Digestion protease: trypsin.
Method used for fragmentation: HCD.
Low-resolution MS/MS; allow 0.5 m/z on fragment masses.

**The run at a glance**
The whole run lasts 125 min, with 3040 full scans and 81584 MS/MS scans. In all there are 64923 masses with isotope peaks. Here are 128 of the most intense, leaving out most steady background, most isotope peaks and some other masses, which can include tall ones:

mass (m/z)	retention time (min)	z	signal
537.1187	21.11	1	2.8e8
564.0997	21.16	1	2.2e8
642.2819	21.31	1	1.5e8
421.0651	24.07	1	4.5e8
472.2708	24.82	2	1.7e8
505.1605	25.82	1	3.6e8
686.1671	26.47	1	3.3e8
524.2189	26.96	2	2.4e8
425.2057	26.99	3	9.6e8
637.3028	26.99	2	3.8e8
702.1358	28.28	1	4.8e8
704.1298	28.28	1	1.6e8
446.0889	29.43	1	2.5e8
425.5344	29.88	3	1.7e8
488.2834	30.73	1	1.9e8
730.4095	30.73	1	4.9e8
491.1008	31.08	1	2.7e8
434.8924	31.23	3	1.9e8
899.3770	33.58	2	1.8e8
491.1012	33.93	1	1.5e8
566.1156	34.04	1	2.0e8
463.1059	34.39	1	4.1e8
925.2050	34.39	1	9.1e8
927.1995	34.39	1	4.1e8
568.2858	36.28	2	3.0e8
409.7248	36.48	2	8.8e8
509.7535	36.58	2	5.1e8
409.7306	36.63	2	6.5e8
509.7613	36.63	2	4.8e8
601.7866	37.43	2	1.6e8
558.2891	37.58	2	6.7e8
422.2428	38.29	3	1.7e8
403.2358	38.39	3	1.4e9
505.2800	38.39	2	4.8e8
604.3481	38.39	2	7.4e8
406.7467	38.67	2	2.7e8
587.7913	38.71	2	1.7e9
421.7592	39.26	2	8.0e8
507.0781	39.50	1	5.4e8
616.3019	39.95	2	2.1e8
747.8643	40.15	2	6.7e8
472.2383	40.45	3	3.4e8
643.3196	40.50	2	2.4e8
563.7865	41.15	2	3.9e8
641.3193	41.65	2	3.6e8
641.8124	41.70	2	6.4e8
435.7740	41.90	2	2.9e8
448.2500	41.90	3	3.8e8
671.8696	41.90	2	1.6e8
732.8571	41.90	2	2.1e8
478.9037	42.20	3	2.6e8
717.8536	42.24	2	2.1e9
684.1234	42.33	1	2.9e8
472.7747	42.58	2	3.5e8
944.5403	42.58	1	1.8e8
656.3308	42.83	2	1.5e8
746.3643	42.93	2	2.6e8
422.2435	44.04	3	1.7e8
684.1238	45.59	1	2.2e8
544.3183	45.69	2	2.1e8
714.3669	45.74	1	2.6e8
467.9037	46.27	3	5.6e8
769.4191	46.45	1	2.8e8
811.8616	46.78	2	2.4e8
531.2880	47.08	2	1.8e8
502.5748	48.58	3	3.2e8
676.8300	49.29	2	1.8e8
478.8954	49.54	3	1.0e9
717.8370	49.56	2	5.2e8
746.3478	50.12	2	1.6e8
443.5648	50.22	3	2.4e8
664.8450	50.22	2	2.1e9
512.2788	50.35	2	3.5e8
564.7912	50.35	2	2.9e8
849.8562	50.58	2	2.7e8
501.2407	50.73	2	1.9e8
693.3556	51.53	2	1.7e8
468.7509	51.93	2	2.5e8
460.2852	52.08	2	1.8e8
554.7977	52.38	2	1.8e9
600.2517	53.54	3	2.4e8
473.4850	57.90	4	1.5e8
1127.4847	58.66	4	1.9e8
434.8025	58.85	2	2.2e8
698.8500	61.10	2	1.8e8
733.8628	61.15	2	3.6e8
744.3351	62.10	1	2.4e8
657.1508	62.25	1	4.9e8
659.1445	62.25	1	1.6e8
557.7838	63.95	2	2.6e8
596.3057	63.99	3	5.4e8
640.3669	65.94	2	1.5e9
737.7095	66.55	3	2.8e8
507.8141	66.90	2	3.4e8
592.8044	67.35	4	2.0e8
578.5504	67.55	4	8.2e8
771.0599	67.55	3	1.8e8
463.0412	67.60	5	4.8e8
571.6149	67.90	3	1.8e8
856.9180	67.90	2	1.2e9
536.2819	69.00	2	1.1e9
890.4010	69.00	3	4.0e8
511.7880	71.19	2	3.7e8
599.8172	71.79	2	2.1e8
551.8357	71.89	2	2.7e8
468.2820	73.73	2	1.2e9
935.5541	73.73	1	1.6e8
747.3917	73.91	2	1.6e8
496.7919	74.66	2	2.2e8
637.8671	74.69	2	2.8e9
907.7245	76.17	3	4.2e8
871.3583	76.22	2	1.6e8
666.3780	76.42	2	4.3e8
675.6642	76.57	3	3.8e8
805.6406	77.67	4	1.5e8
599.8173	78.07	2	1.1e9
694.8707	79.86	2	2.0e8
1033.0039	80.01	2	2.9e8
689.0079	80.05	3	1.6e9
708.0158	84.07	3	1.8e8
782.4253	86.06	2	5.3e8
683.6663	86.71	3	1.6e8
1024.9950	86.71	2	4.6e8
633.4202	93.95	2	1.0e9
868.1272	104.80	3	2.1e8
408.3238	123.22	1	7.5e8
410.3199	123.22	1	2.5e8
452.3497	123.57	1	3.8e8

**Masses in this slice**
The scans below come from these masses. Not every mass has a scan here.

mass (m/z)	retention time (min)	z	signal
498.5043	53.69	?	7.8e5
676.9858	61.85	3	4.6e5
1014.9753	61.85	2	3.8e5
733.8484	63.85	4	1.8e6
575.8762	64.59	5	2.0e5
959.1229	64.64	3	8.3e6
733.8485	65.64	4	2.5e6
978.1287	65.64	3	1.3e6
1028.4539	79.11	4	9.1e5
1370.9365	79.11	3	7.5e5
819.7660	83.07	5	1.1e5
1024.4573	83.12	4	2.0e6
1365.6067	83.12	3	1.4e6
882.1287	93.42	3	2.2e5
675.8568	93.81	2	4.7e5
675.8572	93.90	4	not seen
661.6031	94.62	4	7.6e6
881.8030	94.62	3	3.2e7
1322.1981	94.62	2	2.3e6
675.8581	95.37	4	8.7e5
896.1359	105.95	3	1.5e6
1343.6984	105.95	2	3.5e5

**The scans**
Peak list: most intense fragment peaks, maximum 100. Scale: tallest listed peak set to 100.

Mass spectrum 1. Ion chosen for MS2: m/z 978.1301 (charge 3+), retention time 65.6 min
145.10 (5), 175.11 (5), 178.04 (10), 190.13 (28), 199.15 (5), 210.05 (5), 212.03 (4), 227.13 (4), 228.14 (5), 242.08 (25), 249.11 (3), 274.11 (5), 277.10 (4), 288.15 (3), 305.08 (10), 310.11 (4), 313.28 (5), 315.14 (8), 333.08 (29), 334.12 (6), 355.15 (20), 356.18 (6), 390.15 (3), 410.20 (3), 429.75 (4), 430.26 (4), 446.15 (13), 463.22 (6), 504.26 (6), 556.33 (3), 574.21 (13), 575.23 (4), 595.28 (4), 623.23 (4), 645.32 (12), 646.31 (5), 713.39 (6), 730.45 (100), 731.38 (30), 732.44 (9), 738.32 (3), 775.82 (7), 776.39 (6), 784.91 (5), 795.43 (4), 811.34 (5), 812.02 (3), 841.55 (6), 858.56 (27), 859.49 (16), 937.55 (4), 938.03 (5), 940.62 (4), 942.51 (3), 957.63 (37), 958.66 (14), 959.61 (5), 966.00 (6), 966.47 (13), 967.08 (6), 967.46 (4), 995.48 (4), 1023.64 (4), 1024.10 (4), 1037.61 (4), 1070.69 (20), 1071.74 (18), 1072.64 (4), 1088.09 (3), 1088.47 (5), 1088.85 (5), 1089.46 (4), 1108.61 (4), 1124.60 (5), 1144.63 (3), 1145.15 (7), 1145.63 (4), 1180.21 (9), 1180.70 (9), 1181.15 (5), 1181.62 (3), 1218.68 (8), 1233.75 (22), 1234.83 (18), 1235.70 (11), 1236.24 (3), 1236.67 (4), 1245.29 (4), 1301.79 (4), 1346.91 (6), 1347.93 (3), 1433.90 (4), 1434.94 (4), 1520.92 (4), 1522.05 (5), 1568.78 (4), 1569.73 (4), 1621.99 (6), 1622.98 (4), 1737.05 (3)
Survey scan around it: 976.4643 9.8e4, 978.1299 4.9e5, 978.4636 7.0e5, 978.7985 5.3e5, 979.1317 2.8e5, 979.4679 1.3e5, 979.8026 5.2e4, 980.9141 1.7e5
Fragment assignments: 175.11 y(1) +R; 504.26 y(4) +NTN; 730.45 y(6) +PE; 858.56 y(7) +K; 957.63 y(8) +V; 1070.69 y(9) +L; 1233.75 y(10) +Y; 1346.91 y(11) +I; 1433.90 y(12) +S; 1520.92 y(13) +S; 1621.99 y(14) +T; 1737.05 y(15) +D; 937.55 y(16)++ +H; 966.47 y(17)++ +G; 1023.64 y(18)++ +D; 1088.09 y(19)++ +E; 1144.63 y(20)++ +L; 1180.21 y(21)++ +A; 333.08 b(2) +(+57.02)-DC(+57.02); 446.15 b(3) +L; 574.21 b(4) +Q; 645.32 b(5) +A; 713.39 y(6)-NH3; 315.14 b(2)-H2O; 556.33 b(4)-H2O; 305.08 a(2); 575.23 b(4) iso1; 646.31 b(5) iso1; 731.38 y(6) iso1; 958.66 y(8) iso1; 1234.83 y(10) iso1; 1347.93 y(11) iso1; 1622.98 y(14) iso1
Suggested sequence: (+57.02)-DC(+57.02)LQALEDGHDTSSIYLVKPENTNR
ID confidence: 85%
Close rivals: D(+57.02)C(+57.02)LQALEDGHDTSSIYLVKPENTNR, 5%

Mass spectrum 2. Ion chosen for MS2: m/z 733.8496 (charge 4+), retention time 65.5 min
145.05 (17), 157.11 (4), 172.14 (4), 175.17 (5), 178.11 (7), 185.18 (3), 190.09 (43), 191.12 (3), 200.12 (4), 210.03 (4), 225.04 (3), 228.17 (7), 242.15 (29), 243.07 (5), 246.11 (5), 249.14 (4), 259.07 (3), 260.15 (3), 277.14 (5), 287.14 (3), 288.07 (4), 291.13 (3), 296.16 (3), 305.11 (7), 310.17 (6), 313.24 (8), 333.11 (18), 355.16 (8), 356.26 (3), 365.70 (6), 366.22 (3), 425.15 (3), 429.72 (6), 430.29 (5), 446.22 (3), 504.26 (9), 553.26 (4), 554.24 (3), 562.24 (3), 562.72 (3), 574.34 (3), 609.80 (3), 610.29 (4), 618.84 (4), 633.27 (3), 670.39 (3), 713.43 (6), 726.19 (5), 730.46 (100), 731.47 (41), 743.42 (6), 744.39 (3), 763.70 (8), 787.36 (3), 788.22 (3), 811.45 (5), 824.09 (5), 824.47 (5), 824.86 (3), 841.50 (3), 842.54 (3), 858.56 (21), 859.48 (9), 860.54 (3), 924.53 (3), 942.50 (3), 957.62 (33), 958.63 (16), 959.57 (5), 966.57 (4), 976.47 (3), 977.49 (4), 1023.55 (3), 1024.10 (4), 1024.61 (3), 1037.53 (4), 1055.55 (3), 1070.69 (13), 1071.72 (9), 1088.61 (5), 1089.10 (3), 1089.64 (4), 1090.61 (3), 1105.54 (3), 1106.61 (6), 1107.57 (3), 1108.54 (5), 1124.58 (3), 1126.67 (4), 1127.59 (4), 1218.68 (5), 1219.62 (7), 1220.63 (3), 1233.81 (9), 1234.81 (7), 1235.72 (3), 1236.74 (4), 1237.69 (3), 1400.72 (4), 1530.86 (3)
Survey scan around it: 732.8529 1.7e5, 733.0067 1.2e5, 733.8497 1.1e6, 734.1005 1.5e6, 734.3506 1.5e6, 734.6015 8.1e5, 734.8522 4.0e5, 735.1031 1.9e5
Same neutral mass as scan 1, at another charge and at about the same time. Recurring here: that scan's y(1), y(4), y(6), y(7), y(8), y(9), y(10) and y(18)++.
Fragment assignments: 175.17 y(1) +R; 504.26 y(4) +NTN; 730.46 y(6) +PE; 858.56 y(7) +K; 957.62 y(8) +V; 1070.69 y(9) +L; 1233.81 y(10) +Y; 1023.55 y(18)++; 333.11 b(2) +(+57.02)-DC(+57.02); 446.22 b(3) +L; 574.34 b(4) +Q; 713.43 y(6)-NH3; 145.05 y(2)++ or a(1); 731.47 y(6) iso1; 859.48 y(7) iso1; 958.63 y(8) iso1; 1071.72 y(9) iso1; 1234.81 y(10) iso1
Suggested sequence: (+57.02)-DC(+57.02)LQALEDGHDTSSIYLVKPENTNR
ID confidence: 70%
Close rivals: D(+57.02)C(+57.02)LQALEDGHDTSSIYLVKPENTNR, 20%

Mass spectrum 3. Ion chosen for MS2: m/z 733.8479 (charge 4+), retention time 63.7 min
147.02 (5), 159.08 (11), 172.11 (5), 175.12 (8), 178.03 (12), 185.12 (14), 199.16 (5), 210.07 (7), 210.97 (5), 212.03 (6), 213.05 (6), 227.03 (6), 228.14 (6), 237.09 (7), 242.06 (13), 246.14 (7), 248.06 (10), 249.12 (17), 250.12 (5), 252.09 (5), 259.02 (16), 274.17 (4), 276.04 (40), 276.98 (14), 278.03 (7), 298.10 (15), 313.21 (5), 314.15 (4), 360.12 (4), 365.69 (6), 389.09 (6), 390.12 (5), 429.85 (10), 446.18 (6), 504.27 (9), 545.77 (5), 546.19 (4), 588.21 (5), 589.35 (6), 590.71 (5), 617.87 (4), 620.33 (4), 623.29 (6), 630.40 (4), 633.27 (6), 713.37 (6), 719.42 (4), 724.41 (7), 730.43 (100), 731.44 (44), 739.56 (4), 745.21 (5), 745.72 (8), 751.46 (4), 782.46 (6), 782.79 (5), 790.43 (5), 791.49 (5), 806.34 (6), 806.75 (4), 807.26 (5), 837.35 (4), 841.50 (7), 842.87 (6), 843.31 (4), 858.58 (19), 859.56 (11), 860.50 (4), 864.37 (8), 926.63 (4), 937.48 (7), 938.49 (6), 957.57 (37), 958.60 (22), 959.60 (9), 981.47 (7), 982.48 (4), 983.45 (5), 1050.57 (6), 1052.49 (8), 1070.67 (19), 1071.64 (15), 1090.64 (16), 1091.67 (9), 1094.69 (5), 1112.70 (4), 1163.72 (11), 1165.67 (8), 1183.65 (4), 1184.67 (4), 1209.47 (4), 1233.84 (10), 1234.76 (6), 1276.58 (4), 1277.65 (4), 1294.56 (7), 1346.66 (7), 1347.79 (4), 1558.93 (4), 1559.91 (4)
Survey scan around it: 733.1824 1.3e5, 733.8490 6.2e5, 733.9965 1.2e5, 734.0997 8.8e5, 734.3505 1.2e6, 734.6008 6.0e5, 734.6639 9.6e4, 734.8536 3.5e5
Fragment assignments: 175.12 y(1) +R; 504.27 y(4) +NTN; 633.27 y(5) +E; 730.43 y(6) +P; 365.69 y(6)++; 858.58 y(7) +K; 429.85 y(7)++; 957.57 y(8) +V; 1070.67 y(9) +L; 1233.84 y(10) +Y; 276.04 b(2) +DC(+57.02); 588.21 b(5) +LQA; 713.37 y(6)-NH3; 1294.56 b(11)-NH3; 248.06 a(2); 731.44 y(6) iso1; 859.56 y(7) iso1; 958.60 y(8) iso1; 1071.64 y(9) iso1; 1234.76 y(10) iso1
Suggested sequence: DC(+57.02)LQALEDGH(+57.02)DTSSIYLVKPENTNR
ID confidence: 25%
Close rivals: DC(+57.02)LQALE(+57.02)DGHDTSSIYLVKPENTNR, 20%; DC(+57.02)LQALED(+57.02)GHDTSSIYLVKPENTNR, 20%; DC(+57.02)LQALEDGHD(+57.02)TSSIYLVKPENTNR, 5%

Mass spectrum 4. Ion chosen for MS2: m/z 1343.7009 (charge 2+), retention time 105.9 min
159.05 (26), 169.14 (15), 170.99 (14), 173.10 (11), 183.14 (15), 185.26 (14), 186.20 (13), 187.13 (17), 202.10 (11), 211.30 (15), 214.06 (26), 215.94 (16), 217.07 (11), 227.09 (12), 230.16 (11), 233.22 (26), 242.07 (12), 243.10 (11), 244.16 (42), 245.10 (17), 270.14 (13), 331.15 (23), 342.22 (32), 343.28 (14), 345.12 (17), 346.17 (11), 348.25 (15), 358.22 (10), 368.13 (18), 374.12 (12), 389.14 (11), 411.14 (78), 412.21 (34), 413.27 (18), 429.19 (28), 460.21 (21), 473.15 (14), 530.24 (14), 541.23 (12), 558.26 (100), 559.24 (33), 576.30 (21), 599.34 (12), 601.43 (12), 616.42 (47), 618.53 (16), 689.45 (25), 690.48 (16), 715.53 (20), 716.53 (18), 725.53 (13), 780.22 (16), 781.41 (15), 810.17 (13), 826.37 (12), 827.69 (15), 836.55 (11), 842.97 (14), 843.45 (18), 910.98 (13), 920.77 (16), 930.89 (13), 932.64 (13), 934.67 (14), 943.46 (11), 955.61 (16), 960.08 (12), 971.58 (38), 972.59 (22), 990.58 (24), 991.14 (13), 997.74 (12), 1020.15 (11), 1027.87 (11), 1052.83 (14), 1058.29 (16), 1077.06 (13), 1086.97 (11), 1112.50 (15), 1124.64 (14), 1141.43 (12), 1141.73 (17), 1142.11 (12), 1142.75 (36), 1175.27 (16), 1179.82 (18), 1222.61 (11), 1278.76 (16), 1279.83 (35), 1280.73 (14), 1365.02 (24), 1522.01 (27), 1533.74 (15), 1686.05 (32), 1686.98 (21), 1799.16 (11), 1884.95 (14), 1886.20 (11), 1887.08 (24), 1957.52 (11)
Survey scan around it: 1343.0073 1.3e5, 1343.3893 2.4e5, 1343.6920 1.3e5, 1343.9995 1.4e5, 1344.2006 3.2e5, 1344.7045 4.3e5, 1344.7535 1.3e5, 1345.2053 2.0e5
Fragment assignments: 331.15 y(3) +VGR; 460.21 y(4) +E; 616.42 y(6) +GV; 715.53 y(7) +V; 843.45 y(8) +Q; 971.58 y(9) +Q; 1141.73 y(11) +GI; 1278.76 y(12) +H; 1522.01 y(14) +NE; 842.97 y(15)++ +Y; 1884.95 y(17) +SI; 214.06 b(2) +(+43.01)-GI; 342.22 b(3) +Q; 429.19 b(4) +S; 576.30 b(5) +F; 689.45 b(6) +L; 1279.83 b(11); 599.34 y(6)-NH3; 1124.64 y(11)-NH3; 411.14 b(4)-H2O; 558.26 b(5)-H2O; 972.59 y(9) iso1; 1280.73 b(11) iso1
Suggested sequence: (+43.01)-GIQSFLLSIYNEHGIQQVGVEVGR
ID confidence: 90%

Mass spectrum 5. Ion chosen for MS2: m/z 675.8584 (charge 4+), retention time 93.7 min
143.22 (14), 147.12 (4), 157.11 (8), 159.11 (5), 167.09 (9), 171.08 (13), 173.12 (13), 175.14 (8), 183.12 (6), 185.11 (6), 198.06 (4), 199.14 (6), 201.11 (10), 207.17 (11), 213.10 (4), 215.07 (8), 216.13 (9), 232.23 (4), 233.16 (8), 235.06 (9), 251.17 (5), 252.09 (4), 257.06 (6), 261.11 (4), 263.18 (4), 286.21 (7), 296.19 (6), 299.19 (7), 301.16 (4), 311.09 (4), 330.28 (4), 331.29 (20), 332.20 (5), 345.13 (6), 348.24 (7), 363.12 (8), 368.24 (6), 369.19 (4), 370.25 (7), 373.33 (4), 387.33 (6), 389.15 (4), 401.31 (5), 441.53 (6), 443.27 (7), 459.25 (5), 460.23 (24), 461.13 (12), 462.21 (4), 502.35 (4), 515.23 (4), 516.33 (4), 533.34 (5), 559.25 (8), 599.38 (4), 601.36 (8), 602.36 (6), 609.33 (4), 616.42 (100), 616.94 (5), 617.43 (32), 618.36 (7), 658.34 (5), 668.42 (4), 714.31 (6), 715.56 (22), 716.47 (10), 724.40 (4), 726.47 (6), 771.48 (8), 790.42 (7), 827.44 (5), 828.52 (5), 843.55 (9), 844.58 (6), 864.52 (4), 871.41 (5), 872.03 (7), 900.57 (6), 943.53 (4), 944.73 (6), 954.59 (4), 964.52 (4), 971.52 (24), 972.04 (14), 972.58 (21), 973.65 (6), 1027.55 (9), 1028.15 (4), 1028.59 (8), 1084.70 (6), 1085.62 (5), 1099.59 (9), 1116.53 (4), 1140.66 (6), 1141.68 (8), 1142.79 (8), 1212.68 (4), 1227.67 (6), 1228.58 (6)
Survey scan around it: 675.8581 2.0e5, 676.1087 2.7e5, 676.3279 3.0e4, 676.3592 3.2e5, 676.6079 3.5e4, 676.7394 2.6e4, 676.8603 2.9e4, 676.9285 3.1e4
Fragment assignments: none
Suggested sequence: no confident match

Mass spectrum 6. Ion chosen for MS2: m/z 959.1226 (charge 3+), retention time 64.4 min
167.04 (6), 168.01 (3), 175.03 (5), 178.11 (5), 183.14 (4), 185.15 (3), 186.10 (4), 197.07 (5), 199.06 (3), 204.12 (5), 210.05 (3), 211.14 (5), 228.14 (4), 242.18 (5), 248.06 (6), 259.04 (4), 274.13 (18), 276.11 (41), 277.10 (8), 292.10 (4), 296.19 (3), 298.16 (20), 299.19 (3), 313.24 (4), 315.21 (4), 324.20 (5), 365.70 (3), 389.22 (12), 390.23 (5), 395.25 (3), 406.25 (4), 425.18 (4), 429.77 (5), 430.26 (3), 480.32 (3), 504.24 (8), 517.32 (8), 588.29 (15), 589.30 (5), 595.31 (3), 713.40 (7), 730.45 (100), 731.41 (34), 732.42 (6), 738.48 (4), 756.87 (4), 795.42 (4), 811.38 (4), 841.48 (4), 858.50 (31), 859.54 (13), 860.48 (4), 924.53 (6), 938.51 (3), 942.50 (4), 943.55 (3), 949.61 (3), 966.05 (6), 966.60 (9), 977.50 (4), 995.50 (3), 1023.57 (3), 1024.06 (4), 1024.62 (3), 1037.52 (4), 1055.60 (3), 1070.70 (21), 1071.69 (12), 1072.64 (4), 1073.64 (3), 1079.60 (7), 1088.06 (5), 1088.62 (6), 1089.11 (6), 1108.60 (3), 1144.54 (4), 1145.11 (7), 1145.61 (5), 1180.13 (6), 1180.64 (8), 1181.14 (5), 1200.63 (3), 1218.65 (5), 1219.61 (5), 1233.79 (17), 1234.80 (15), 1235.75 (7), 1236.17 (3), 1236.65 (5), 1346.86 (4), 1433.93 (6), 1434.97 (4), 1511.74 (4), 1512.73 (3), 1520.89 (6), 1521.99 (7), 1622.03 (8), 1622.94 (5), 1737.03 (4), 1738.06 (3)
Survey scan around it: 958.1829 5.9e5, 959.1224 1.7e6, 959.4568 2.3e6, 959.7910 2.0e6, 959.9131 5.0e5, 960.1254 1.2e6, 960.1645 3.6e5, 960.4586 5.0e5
Compared with scan 1, this peptide measures about 57.02 Da lighter. Recurring here: scan 1's y(12), y(13), y(14), y(15), y(17)++, y(18)++, y(19)++ and y(21)++. Moved by the same mass: scan 1's b(2) to 276.11, b(3) to 389.22, b(4) to 517.32, b(5) to 588.29.
Fragment assignments: 504.24 y(4); 730.45 y(6) +PE; 858.50 y(7) +K; 429.77 y(7)++; 1070.70 y(9) +LV; 1233.79 y(10) +Y; 1346.86 y(11) +I; 1433.93 y(12) +S; 1520.89 y(13) +S; 1622.03 y(14) +T; 1737.03 y(15) +D; 966.05 y(17)++ +GH; 1023.57 y(18)++ +D; 1088.06 y(19)++ +E; 1180.13 y(21)++ +AL; 276.11 b(2) +DC(+57.02); 389.22 b(3) +L; 517.32 b(4) +Q; 588.29 b(5) +A; 841.48 y(7)-NH3; 248.06 a(2); 589.30 b(5) iso1; 731.41 y(6) iso1; 859.54 y(7) iso1; 1071.69 y(9) iso1; 1234.80 y(10) iso1; 1434.97 y(12) iso1; 1521.99 y(13) iso1; 1622.94 y(14) iso1; 1738.06 y(15) iso1
Suggested sequence: DC(+57.02)LQALEDGHDTSSIYLVKPENTNR
ID confidence: 99%

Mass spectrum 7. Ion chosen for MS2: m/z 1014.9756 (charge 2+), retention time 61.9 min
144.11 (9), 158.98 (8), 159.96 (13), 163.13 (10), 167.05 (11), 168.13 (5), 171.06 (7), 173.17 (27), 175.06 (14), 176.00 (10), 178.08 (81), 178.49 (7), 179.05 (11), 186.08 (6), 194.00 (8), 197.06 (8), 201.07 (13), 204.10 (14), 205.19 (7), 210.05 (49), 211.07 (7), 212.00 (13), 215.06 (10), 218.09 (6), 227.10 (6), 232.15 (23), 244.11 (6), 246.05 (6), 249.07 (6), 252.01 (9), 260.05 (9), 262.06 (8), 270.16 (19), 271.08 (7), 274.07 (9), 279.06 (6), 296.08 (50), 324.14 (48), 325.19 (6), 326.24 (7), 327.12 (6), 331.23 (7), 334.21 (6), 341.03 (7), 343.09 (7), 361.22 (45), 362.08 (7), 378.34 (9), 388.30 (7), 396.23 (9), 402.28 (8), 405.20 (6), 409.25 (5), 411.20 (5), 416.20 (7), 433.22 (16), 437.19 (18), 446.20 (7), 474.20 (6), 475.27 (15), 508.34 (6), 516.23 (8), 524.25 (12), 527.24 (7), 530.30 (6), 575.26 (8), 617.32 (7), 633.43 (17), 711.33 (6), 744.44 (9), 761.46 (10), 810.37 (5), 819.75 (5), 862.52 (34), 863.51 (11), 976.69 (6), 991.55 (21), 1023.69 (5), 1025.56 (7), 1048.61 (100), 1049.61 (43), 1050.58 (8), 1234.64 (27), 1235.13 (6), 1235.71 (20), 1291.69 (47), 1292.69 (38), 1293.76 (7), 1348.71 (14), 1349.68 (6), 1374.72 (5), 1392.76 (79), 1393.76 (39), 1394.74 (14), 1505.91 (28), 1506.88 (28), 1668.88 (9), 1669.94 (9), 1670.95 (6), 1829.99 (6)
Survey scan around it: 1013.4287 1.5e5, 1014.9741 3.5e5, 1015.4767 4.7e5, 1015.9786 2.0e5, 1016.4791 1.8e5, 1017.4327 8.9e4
Fragment assignments: 175.06 y(1) +R; 232.15 y(2) +G; 331.23 y(3) +V; 388.30 y(4) +G; 475.27 y(5) +S; 633.43 y(7) +GT; 761.46 y(8) +Q; 862.52 y(9) +T; 991.55 y(10) +E; 1048.61 y(11) +G; 1234.64 y(12) +W; 1291.69 y(13) +G; 1392.76 y(14) +T; 1505.91 y(15) +I; 1668.88 y(16) +Y; 201.07 b(2) +TV; 361.22 b(3) +C(+57.02); 524.25 b(4) +Y; 1374.72 y(14)-H2O; 343.09 b(3)-H2O; 173.17 a(2); 744.44 y(8)-NH3 or y(15)-H2O++; 362.08 b(3) iso1; 863.51 y(9) iso1; 1049.61 y(11) iso1; 1292.69 y(13) iso1; 1393.76 y(14) iso1; 1506.88 y(15) iso1; 1669.94 y(16) iso1
Suggested sequence: TVC(+57.02)YITGWGETQGTSGVGR
ID confidence: 99%

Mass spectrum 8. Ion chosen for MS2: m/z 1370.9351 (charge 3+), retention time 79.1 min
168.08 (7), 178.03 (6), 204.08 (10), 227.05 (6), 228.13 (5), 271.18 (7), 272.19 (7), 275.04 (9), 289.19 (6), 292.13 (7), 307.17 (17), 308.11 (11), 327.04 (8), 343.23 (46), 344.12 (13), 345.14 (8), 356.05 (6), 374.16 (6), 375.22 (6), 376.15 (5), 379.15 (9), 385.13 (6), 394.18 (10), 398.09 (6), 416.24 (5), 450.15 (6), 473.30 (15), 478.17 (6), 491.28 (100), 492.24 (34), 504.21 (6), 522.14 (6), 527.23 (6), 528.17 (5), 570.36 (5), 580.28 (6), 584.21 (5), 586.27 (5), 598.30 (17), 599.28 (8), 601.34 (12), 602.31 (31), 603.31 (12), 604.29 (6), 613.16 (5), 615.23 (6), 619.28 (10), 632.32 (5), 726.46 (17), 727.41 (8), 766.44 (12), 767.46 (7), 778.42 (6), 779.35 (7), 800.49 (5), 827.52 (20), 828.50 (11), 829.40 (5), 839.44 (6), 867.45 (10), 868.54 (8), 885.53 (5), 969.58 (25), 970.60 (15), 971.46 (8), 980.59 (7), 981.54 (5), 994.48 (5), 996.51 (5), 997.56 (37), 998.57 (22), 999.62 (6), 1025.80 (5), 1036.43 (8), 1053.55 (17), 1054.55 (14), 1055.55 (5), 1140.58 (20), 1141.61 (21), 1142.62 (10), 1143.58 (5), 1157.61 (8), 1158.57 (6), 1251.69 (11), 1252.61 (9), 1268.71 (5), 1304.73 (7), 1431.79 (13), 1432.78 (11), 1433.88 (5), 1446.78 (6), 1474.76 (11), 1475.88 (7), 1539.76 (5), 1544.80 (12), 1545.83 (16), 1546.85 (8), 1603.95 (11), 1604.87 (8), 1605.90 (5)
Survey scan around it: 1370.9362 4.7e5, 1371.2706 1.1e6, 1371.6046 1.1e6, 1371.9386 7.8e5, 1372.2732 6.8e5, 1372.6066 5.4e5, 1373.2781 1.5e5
Fragment assignments: 307.17 y(2) +C(+57.02)K; 394.18 y(3) +S; 491.28 y(4) +P; 619.28 y(5) +Q; 766.44 y(6) +F; 867.45 y(7) +T; 996.51 y(8) +E; 1053.55 y(9) +G; 1140.58 y(10) +S; 1268.71 y(11) +Q; 1431.79 y(12) +Y; 1544.80 y(13) +I; 343.23 b(3) +RAD; 598.30 b(6) +PSA; 726.46 b(7) +Q; 827.52 b(8) +T; 997.56 b(10) +GI; 1157.61 b(11) +C(+57.02); 1304.73 b(12) +M(+15.99); 1474.76 b(14) +AV; 289.19 y(2)-H2O; 473.30 y(4)-H2O; 601.34 y(5)-H2O; 602.31 y(5)-NH3; 1251.69 y(11)-NH3; 580.28 b(6)-H2O; 980.59 b(10)-NH3; 969.58 a(10); 1446.78 a(14); 492.24 y(4) iso1; 599.28 b(6) iso1; 603.31 y(5)-NH3 iso1; 727.41 b(7) iso1; 767.46 y(6) iso1; 828.50 b(8) iso1; 981.54 b(10)-NH3 iso1; 998.57 b(10) iso1; 1054.55 y(9) iso1; 1158.57 b(11) iso1; 1252.61 y(11)-NH3 iso1; 1432.78 y(12) iso1; 1475.88 b(14) iso1
Suggested sequence: RADPSAQTGIC(+57.02)M(+15.99)AVEGDNC(+57.02)VFDGVIYQSGETFQPSC(+57.02)K
ID confidence: 99%

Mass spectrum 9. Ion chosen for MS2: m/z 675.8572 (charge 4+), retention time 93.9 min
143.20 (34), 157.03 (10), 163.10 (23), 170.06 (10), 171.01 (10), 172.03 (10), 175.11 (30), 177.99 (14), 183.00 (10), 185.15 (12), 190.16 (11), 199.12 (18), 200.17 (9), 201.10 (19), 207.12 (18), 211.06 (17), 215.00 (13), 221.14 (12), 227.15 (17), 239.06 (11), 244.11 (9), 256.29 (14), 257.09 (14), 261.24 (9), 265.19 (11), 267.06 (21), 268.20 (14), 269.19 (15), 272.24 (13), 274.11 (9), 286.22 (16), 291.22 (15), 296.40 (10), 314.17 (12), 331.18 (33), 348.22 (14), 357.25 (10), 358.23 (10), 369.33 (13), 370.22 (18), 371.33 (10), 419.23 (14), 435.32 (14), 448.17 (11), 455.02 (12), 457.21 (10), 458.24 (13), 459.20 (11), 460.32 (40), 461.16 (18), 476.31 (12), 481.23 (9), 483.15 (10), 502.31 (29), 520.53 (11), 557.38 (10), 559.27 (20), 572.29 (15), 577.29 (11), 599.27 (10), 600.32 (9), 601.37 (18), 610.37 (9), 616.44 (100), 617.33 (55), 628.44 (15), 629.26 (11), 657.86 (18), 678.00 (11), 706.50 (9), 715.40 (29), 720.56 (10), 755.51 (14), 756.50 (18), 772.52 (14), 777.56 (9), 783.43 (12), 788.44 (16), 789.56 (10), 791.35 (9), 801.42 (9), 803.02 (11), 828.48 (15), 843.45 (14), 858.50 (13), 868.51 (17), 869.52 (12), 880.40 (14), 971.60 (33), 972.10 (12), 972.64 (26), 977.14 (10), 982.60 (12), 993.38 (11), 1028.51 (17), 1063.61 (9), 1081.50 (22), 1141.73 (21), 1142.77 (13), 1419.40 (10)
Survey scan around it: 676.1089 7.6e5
Against scan 4, this peptide measures about 14.01 Da heavier. Shared peaks include scan 4's y(3), y(4), y(6), y(7), y(8), y(9) and y(11).
Fragment assignments: 175.11 y(1) +R; 331.18 y(3) +VG; 460.32 y(4) +E; 559.27 y(5) +V; 616.44 y(6) +G; 715.40 y(7) +V; 843.45 y(8) +Q; 971.60 y(9) +Q; 1141.73 y(11) +GI; 314.17 y(3)-NH3; 628.44 b(6)-H2O; 828.48 b(8)-H2O; 143.20 a(2); 1142.77 y(11) iso1
Suggested sequence: GIQSFLLSIYNEH(+57.02)GIQQVGVEVGR
ID confidence: 55%
Close rivals: GIQSFLLSIYNE(+57.02)HGIQQVGVEVGR, 20%

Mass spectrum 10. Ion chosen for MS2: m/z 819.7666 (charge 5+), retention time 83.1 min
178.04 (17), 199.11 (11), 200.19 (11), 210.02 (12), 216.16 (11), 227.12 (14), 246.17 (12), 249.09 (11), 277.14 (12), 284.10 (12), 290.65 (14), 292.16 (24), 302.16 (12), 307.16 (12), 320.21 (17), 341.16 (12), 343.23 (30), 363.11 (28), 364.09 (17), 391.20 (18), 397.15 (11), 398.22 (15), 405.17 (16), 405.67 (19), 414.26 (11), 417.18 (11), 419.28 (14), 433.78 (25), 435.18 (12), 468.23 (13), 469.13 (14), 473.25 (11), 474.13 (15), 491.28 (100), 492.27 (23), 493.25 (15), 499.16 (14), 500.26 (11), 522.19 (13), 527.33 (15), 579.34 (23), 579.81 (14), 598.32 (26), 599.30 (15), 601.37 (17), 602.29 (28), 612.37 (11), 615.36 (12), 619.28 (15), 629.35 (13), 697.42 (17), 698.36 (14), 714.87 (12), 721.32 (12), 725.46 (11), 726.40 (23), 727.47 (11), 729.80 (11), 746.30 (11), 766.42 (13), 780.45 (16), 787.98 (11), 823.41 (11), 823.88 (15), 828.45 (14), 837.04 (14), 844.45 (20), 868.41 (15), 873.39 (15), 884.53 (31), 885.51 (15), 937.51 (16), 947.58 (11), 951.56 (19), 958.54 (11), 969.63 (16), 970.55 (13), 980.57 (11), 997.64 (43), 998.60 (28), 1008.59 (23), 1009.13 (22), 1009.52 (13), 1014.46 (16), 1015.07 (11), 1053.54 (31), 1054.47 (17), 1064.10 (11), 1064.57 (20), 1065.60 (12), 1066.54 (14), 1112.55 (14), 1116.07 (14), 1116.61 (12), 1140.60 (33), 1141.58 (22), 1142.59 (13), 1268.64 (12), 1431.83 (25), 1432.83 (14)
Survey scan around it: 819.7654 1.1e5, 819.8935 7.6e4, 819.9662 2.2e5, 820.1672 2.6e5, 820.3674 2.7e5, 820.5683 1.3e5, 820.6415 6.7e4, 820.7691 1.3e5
Relative to scan 8, the neutral mass is about 15.99 Da lighter. Shared peaks include scan 8's y(2), y(4), y(5), y(6), y(9), y(10), y(11) and y(12).
Fragment assignments: 307.16 y(2) +C(+57.02)K; 491.28 y(4) +PS; 619.28 y(5) +Q; 766.42 y(6) +F; 1053.54 y(9) +GET; 1140.60 y(10) +S; 1268.64 y(11) +Q; 1431.83 y(12) +Y; 343.23 b(3) +RAD; 527.33 b(5) +PS; 598.32 b(6) +A; 726.40 b(7) +Q; 414.26 b(8)++ +T; 884.53 b(9) +G; 997.64 b(10) +I; 579.34 b(11)++ +C(+57.02); 937.51 b(18)++; 473.25 y(4)-H2O; 601.37 y(5)-H2O; 602.29 y(5)-NH3; 980.57 b(10)-NH3; 492.27 y(4) iso1; 727.47 b(7) iso1; 885.51 b(9) iso1; 998.60 b(10) iso1; 1054.47 y(9) iso1; 1141.58 y(10) iso1; 1432.83 y(12) iso1
Suggested sequence: RADPSAQTGIC(+57.02)MAVEGDNC(+57.02)VFDGVIYQSGETFQPSC(+57.02)K
ID confidence: 99%

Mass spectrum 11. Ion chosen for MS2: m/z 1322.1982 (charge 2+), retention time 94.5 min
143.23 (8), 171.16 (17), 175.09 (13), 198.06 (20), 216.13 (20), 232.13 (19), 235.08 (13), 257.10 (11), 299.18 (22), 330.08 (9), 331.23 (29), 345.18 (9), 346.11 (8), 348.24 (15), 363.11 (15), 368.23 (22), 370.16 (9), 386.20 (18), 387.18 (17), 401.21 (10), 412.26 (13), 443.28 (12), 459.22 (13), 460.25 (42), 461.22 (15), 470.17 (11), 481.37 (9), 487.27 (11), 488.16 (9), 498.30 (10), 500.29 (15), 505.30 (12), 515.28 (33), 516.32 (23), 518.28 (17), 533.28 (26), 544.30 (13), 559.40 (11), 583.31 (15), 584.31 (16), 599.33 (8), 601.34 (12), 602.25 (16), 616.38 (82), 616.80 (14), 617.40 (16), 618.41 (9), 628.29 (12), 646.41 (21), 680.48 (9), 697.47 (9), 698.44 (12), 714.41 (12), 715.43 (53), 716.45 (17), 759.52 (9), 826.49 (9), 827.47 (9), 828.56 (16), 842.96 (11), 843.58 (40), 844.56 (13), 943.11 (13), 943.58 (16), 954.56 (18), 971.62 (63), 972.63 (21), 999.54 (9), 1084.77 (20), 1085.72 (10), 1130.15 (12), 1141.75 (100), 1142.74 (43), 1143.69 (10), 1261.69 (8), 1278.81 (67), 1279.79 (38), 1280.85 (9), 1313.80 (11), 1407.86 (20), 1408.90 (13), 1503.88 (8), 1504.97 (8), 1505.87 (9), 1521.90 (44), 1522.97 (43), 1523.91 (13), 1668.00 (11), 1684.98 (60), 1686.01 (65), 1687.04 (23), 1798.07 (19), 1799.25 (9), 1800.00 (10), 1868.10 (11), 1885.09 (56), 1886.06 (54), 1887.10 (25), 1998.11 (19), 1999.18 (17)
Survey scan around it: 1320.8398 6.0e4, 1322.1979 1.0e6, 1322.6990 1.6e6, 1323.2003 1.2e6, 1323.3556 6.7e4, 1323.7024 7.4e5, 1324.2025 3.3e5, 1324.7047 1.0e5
Compared with scan 4, this peptide measures about 43.01 Da lighter. The peaks in common include scan 4's y(7), y(8), y(9), y(11), y(12), y(14), y(15)++ and y(17). Moved by the same mass: scan 4's b(2) to 171.16, b(3) to 299.18, b(4) to 386.20, b(5) to 533.28, b(6) to 646.41.
Fragment assignments: 175.09 y(1) +R; 232.13 y(2) +G; 331.23 y(3) +V; 460.25 y(4) +E; 559.40 y(5) +V; 616.38 y(6) +G; 715.43 y(7) +V; 843.58 y(8) +Q; 971.62 y(9) +Q; 1084.77 y(10) +I; 1141.75 y(11) +G; 1278.81 y(12) +H; 1407.86 y(13) +E; 1521.90 y(14) +N; 1684.98 y(15) +Y; 842.96 y(15)++; 1798.07 y(16) +I; 1885.09 y(17) +S; 943.11 y(17)++; 1998.11 y(18) +L; 999.54 y(18)++; 171.16 b(2) +GI; 299.18 b(3) +Q; 386.20 b(4) +S; 533.28 b(5) +F; 646.41 b(6) +L; 759.52 b(7) +L; 443.28 y(4)-NH3; 599.33 y(6)-NH3; 697.47 y(7)-H2O; 698.44 y(7)-NH3; 826.49 y(8)-NH3; 954.56 y(9)-NH3; 1261.69 y(12)-NH3; 1503.88 y(14)-H2O; 1868.10 y(17)-NH3; 368.23 b(4)-H2O; 515.28 b(5)-H2O; 628.29 b(6)-H2O; 828.56 b(8)-H2O; 143.23 a(2); 505.30 a(5); 461.22 y(4) iso1; 716.45 y(7) iso1; 844.56 y(8) iso1; 972.63 y(9) iso1; 1085.72 y(10) iso1; 1142.74 y(11) iso1; 1279.79 y(12) iso1; 1408.90 y(13) iso1; 1504.97 y(14)-H2O iso1; 1522.97 y(14) iso1; 1686.01 y(15) iso1; 1799.25 y(16) iso1; 1886.06 y(17) iso1; 1999.18 y(18) iso1
Suggested sequence: GIQSFLLSIYNEHGIQQVGVEVGR
ID confidence: 99%

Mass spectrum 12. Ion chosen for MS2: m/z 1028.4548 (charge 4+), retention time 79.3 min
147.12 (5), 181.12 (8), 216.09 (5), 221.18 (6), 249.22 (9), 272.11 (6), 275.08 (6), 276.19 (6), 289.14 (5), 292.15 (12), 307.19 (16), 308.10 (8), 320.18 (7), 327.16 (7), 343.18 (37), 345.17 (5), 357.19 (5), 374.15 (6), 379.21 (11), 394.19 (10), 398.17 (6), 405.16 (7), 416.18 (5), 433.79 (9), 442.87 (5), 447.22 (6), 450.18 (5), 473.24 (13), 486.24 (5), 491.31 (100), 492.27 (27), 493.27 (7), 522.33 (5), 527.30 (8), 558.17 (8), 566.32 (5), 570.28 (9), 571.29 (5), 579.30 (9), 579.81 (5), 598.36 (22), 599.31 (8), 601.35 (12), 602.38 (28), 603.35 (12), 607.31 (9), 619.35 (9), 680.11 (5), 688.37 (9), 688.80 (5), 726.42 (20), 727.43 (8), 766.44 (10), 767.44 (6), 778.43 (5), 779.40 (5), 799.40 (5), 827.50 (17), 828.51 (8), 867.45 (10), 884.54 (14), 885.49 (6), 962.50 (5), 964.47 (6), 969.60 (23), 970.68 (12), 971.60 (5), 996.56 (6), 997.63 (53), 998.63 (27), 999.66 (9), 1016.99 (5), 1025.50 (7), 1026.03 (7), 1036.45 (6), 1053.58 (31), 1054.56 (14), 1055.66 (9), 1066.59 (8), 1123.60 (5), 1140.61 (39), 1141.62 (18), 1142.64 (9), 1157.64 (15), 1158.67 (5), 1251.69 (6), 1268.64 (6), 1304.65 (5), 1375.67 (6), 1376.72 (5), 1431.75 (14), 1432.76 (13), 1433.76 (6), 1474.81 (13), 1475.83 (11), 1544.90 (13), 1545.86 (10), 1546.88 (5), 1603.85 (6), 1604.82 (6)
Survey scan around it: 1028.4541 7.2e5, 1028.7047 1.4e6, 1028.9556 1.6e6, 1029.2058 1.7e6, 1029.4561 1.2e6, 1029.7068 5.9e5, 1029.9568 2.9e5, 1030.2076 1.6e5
Same neutral mass as scan 8, at another charge and at about the same time. Shared peaks include scan 8's y(5), y(6), y(8), y(9), y(10), y(11), y(12) and y(13).
Fragment assignments: 147.12 y(1) +K; 307.19 y(2) +C(+57.02); 394.19 y(3) +S; 491.31 y(4) +P; 619.35 y(5) +Q; 766.44 y(6) +F; 996.56 y(8) +ET; 1053.58 y(9) +G; 1140.61 y(10) +S; 1268.64 y(11) +Q; 1431.75 y(12) +Y; 1544.90 y(13) +I; 343.18 b(3) +RAD; 598.36 b(6) +PSA; 726.42 b(7) +Q; 827.50 b(8) +T; 884.54 b(9) +G; 442.87 b(9)++; 997.63 b(10) +I; 1157.64 b(11) +C(+57.02); 579.30 b(11)++; 1304.65 b(12) +M(+15.99); 1375.67 b(13) +A; 688.37 b(13)++; 1474.81 b(14) +V; 1603.85 b(15) +E; 1025.50 b(19)++; 473.24 y(4)-H2O; 601.35 y(5)-H2O; 602.38 y(5)-NH3; 1123.60 y(10)-NH3; 1251.69 y(11)-NH3; 969.60 a(10); 527.30 b(5) or y(9)++; 867.45 y(7) or b(9)-NH3; 492.27 y(4) iso1; 599.31 b(6) iso1; 603.35 y(5)-NH3 iso1; 727.43 b(7) iso1; 767.44 y(6) iso1; 828.51 b(8) iso1; 885.49 b(9) iso1; 998.63 b(10) iso1; 1054.56 y(9) iso1; 1141.62 y(10) iso1; 1158.67 b(11) iso1; 1376.72 b(13) iso1; 1432.76 y(12) iso1; 1475.83 b(14) iso1; 1545.86 y(13) iso1; 1604.82 b(15) iso1
Suggested sequence: RADPSAQTGIC(+57.02)M(+15.99)AVEGDNC(+57.02)VFDGVIYQSGETFQPSC(+57.02)K
ID confidence: 99%

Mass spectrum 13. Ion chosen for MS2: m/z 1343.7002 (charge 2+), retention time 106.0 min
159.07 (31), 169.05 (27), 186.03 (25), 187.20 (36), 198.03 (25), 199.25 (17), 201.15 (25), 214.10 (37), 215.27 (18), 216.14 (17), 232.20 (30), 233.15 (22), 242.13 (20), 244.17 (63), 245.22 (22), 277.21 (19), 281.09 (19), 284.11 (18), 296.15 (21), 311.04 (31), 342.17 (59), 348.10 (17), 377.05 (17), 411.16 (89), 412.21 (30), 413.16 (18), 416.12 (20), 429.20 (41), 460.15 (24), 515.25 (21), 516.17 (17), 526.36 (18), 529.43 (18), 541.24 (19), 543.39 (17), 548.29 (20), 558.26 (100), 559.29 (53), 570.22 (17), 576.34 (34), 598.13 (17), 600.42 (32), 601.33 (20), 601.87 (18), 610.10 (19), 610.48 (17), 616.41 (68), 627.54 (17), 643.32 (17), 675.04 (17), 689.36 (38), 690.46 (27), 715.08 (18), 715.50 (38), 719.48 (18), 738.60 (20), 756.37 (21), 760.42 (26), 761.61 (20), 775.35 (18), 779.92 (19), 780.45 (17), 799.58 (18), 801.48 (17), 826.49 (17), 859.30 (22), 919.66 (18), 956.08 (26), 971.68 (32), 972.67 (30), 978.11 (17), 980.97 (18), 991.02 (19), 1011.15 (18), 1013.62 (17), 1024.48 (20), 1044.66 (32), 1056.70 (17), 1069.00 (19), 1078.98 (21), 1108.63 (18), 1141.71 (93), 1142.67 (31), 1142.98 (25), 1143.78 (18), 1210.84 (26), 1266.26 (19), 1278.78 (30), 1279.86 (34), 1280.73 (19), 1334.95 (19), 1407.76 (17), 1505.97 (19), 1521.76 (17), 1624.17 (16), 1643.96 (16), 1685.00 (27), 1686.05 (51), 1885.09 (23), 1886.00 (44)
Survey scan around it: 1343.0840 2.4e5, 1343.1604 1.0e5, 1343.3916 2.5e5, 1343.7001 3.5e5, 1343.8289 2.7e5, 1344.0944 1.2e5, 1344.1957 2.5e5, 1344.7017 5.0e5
The same precursor as scan 4 and at about the same time. Shared peaks include that scan's y(4), y(6), y(7), y(9), y(11), y(12), y(14) and y(17).
Fragment assignments: 232.20 y(2) +GR; 460.15 y(4) +EV; 616.41 y(6) +GV; 715.50 y(7) +V; 971.68 y(9) +QQ; 1141.71 y(11) +GI; 1278.78 y(12) +H; 1407.76 y(13) +E; 1521.76 y(14) +N; 1685.00 y(15) +Y; 1885.09 y(17) +SI; 214.10 b(2) +(+43.01)-GI; 342.17 b(3) +Q; 429.20 b(4) +S; 576.34 b(5) +F; 689.36 b(6) +L; 1279.86 b(11); 826.49 y(8)-NH3; 411.16 b(4)-H2O; 558.26 b(5)-H2O; 186.03 a(2); 548.29 a(5); 1334.95 p-H2O++; 412.21 b(4)-H2O iso1; 1142.67 y(11) iso1; 1280.73 b(11) iso1
Suggested sequence: (+43.01)-GIQSFLLSIYNEHGIQQVGVEVGR
ID confidence: 90%

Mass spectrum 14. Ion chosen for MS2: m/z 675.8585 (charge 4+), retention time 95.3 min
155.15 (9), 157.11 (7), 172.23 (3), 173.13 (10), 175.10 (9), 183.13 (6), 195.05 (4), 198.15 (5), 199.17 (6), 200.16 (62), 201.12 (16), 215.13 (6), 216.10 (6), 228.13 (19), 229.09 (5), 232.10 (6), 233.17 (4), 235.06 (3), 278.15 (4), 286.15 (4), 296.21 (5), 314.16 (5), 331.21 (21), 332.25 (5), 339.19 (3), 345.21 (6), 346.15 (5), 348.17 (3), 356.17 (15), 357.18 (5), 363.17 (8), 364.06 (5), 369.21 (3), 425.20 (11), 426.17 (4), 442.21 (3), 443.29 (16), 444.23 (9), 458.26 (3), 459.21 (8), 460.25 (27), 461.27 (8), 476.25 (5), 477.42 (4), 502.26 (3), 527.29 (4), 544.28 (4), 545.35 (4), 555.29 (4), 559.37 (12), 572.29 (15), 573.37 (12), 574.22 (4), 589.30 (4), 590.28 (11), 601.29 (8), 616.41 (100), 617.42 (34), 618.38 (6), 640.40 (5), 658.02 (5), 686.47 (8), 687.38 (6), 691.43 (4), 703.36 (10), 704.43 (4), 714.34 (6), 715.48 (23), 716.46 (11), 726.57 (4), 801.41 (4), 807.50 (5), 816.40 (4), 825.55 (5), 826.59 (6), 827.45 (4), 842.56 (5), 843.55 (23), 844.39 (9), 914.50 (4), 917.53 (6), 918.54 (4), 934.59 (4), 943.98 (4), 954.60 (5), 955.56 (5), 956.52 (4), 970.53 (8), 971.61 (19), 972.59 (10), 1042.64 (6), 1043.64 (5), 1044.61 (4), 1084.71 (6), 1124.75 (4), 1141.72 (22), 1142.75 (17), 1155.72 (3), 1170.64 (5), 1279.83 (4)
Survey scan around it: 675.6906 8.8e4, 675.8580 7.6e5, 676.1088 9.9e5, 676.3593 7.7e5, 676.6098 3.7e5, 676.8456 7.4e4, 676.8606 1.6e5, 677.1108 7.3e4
Compared with scan 11, the neutral mass is about 57.02 Da heavier. The peaks in common include that scan's y(4), y(5), y(6), y(7), y(8), y(9), y(10) and y(11). Moved by the same mass: scan 11's b(2) to 228.13, b(3) to 356.17, b(4) to 443.29, b(5) to 590.28, b(6) to 703.36.
Fragment assignments: 175.10 y(1) +R; 232.10 y(2) +G; 331.21 y(3) +V; 460.25 y(4) +E; 559.37 y(5) +V; 616.41 y(6) +G; 715.48 y(7) +V; 843.55 y(8) +Q; 971.61 y(9) +Q; 1084.71 y(10) +I; 1141.72 y(11) +G; 228.13 b(2) +(+57.02)-GI; 356.17 b(3) +Q; 443.29 b(4) +S; 590.28 b(5) +F; 703.36 b(6) +L; 215.13 y(2)-NH3; 825.55 y(8)-H2O; 339.19 b(3)-NH3; 425.20 b(4)-H2O; 572.29 b(5)-H2O; 686.47 b(6)-NH3; 200.16 a(2); 357.18 b(3) iso1; 426.17 b(4)-H2O iso1; 461.27 y(4) iso1; 617.42 y(6) iso1; 716.46 y(7) iso1; 844.39 y(8) iso1; 972.59 y(9) iso1; 1142.75 y(11) iso1
Suggested sequence: (+57.02)-GIQSFLLSIYNEHGIQQVGVEVGR
ID confidence: 75%

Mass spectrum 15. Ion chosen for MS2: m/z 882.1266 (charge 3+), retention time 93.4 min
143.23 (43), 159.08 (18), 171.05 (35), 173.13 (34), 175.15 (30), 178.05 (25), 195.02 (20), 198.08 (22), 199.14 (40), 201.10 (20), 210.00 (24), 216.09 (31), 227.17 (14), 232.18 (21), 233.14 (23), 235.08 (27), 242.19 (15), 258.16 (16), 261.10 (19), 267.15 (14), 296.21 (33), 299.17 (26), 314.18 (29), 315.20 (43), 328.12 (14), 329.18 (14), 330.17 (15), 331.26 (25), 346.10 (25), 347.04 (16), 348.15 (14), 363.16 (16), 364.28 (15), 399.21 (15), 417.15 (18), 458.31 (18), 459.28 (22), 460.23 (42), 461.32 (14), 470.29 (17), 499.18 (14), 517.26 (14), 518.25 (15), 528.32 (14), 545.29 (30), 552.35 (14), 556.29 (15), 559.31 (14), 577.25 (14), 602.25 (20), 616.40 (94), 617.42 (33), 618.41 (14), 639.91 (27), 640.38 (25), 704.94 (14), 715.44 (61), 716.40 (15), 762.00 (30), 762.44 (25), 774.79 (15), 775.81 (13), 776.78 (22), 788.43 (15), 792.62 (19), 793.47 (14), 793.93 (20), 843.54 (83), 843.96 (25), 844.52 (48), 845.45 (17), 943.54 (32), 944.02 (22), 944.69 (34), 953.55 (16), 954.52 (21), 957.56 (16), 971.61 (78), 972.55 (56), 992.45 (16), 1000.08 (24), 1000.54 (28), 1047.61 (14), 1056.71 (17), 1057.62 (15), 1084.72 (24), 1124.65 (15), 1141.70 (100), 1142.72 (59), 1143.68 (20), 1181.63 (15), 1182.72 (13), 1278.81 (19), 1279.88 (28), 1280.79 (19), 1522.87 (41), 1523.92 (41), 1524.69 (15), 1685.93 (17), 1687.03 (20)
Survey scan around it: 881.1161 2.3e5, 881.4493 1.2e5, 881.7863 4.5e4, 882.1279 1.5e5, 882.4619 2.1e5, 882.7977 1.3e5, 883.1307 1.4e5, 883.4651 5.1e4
Fragment assignments: 175.15 y(1) +R; 232.18 y(2) +G; 331.26 y(3) +V; 460.23 y(4) +E; 559.31 y(5) +V; 616.40 y(6) +G; 715.44 y(7) +V; 843.54 y(8) +Q; 971.61 y(9) +Q; 1084.72 y(10) +I; 1141.70 y(11) +G; 1278.81 y(12) +H; 639.91 y(12)++; 470.29 y(13)+++ +E; 1522.87 y(14) +N(+0.98); 762.00 y(14)++; 1685.93 y(15) +Y; 943.54 y(17)++ +SI; 1000.08 y(18)++ +L; 1056.71 y(19)++ +L; 171.05 b(2) +GI; 299.17 b(3) +Q; 953.55 y(9)-H2O; 954.52 y(9)-NH3; 1124.65 y(11)-NH3; 143.23 a(2); 461.32 y(4) iso1; 617.42 y(6) iso1; 716.40 y(7) iso1; 972.55 y(9) iso1; 1142.72 y(11) iso1; 1523.92 y(14) iso1; 1687.03 y(15) iso1
Suggested sequence: GIQSFLLSIYN(+0.98)EHGIQQVGVEVGR
ID confidence: 45%
Close rivals: GIQSFLLSIYNEHGIQQ(+0.98)VGVEVGR, 45%

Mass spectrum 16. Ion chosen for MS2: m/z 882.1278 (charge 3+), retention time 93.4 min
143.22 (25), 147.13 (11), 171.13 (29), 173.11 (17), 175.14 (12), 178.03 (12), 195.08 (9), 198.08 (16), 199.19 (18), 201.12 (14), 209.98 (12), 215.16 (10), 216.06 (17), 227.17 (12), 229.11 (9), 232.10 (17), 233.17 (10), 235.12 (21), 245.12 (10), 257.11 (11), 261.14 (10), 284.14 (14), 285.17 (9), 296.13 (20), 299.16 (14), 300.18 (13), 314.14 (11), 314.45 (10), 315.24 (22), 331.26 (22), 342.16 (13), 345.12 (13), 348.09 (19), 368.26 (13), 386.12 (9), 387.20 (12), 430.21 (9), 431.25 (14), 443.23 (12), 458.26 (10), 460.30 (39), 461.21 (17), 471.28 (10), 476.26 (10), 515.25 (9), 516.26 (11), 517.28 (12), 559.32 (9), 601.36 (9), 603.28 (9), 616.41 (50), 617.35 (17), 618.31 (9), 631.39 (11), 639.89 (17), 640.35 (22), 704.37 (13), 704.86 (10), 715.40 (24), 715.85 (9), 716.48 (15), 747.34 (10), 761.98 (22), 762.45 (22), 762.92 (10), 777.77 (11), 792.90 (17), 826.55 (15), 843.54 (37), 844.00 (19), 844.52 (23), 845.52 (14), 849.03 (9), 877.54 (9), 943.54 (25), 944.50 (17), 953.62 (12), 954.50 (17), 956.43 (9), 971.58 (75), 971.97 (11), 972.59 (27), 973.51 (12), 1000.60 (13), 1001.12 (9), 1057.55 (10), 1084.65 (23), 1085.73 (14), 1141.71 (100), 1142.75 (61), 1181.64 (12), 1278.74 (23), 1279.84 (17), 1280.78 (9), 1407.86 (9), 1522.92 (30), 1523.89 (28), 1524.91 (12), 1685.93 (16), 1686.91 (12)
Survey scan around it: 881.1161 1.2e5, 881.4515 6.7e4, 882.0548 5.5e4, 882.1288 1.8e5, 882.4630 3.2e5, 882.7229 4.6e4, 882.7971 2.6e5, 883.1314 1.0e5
Relative to scan 11, this peptide measures about 0.98 Da heavier. The peaks in common include scan 11's y(7), y(8), y(9), y(10), y(11), y(12), y(13) and y(17)++.
Fragment assignments: 175.14 y(1) +R; 232.10 y(2) +G; 331.26 y(3) +V; 460.30 y(4) +E; 559.32 y(5) +V; 616.41 y(6) +G; 715.40 y(7) +V; 843.54 y(8) +Q; 971.58 y(9) +Q; 1084.65 y(10) +I; 1141.71 y(11) +G; 1278.74 y(12) +H; 640.35 y(12)++; 1407.86 y(13) +E; 704.37 y(13)++; 1522.92 y(14) +N(+0.98); 761.98 y(14)++; 1685.93 y(15) +Y; 943.54 y(17)++ +SI; 171.13 b(2) +GI; 299.16 b(3) +Q; 215.16 y(2)-NH3; 443.23 y(4)-NH3; 954.50 y(9)-NH3; 368.26 b(4)-H2O; 516.26 b(5)-NH3; 143.22 a(2); 617.35 y(6) iso1; 1085.73 y(10) iso1; 1142.75 y(11) iso1; 1279.84 y(12) iso1; 1523.89 y(14) iso1; 1686.91 y(15) iso1
Suggested sequence: GIQSFLLSIYN(+0.98)EHGIQQVGVEVGR
ID confidence: 90%

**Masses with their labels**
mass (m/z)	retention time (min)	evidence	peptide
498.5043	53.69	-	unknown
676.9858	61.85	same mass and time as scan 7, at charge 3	TVC(+57.02)YITGWGETQGTSGVGR
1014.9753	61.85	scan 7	TVC(+57.02)YITGWGETQGTSGVGR
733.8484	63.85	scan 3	DC(+57.02)LQALEDGH(+57.02)DTSSIYLVKPENTNR (only a guess)
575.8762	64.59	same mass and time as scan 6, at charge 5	DC(+57.02)LQALEDGHDTSSIYLVKPENTNR
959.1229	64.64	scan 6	DC(+57.02)LQALEDGHDTSSIYLVKPENTNR
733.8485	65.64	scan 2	(+57.02)-DC(+57.02)LQALEDGHDTSSIYLVKPENTNR (site uncertain)
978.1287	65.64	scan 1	(+57.02)-DC(+57.02)LQALEDGHDTSSIYLVKPENTNR (site uncertain)
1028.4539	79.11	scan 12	RADPSAQTGIC(+57.02)M(+15.99)AVEGDNC(+57.02)VFDGVIYQSGETFQPSC(+57.02)K
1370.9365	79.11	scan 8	RADPSAQTGIC(+57.02)M(+15.99)AVEGDNC(+57.02)VFDGVIYQSGETFQPSC(+57.02)K
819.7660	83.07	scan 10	RADPSAQTGIC(+57.02)MAVEGDNC(+57.02)VFDGVIYQSGETFQPSC(+57.02)K
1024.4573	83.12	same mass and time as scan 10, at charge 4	RADPSAQTGIC(+57.02)MAVEGDNC(+57.02)VFDGVIYQSGETFQPSC(+57.02)K
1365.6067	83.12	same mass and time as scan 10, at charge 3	RADPSAQTGIC(+57.02)MAVEGDNC(+57.02)VFDGVIYQSGETFQPSC(+57.02)K
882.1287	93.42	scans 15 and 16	GIQSFLLSIYN(+0.98)EHGIQQVGVEVGR
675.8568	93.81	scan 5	unknown
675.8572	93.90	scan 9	GIQSFLLSIYNEH(+57.02)GIQQVGVEVGR (uncertain)
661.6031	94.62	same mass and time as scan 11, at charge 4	GIQSFLLSIYNEHGIQQVGVEVGR
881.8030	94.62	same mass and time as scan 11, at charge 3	GIQSFLLSIYNEHGIQQVGVEVGR
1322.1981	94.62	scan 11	GIQSFLLSIYNEHGIQQVGVEVGR
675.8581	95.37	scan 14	(+57.02)-GIQSFLLSIYNEHGIQQVGVEVGR (uncertain)
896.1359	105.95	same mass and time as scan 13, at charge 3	(+43.01)-GIQSFLLSIYNEHGIQQVGVEVGR
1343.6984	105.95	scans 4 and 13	(+43.01)-GIQSFLLSIYNEHGIQQVGVEVGR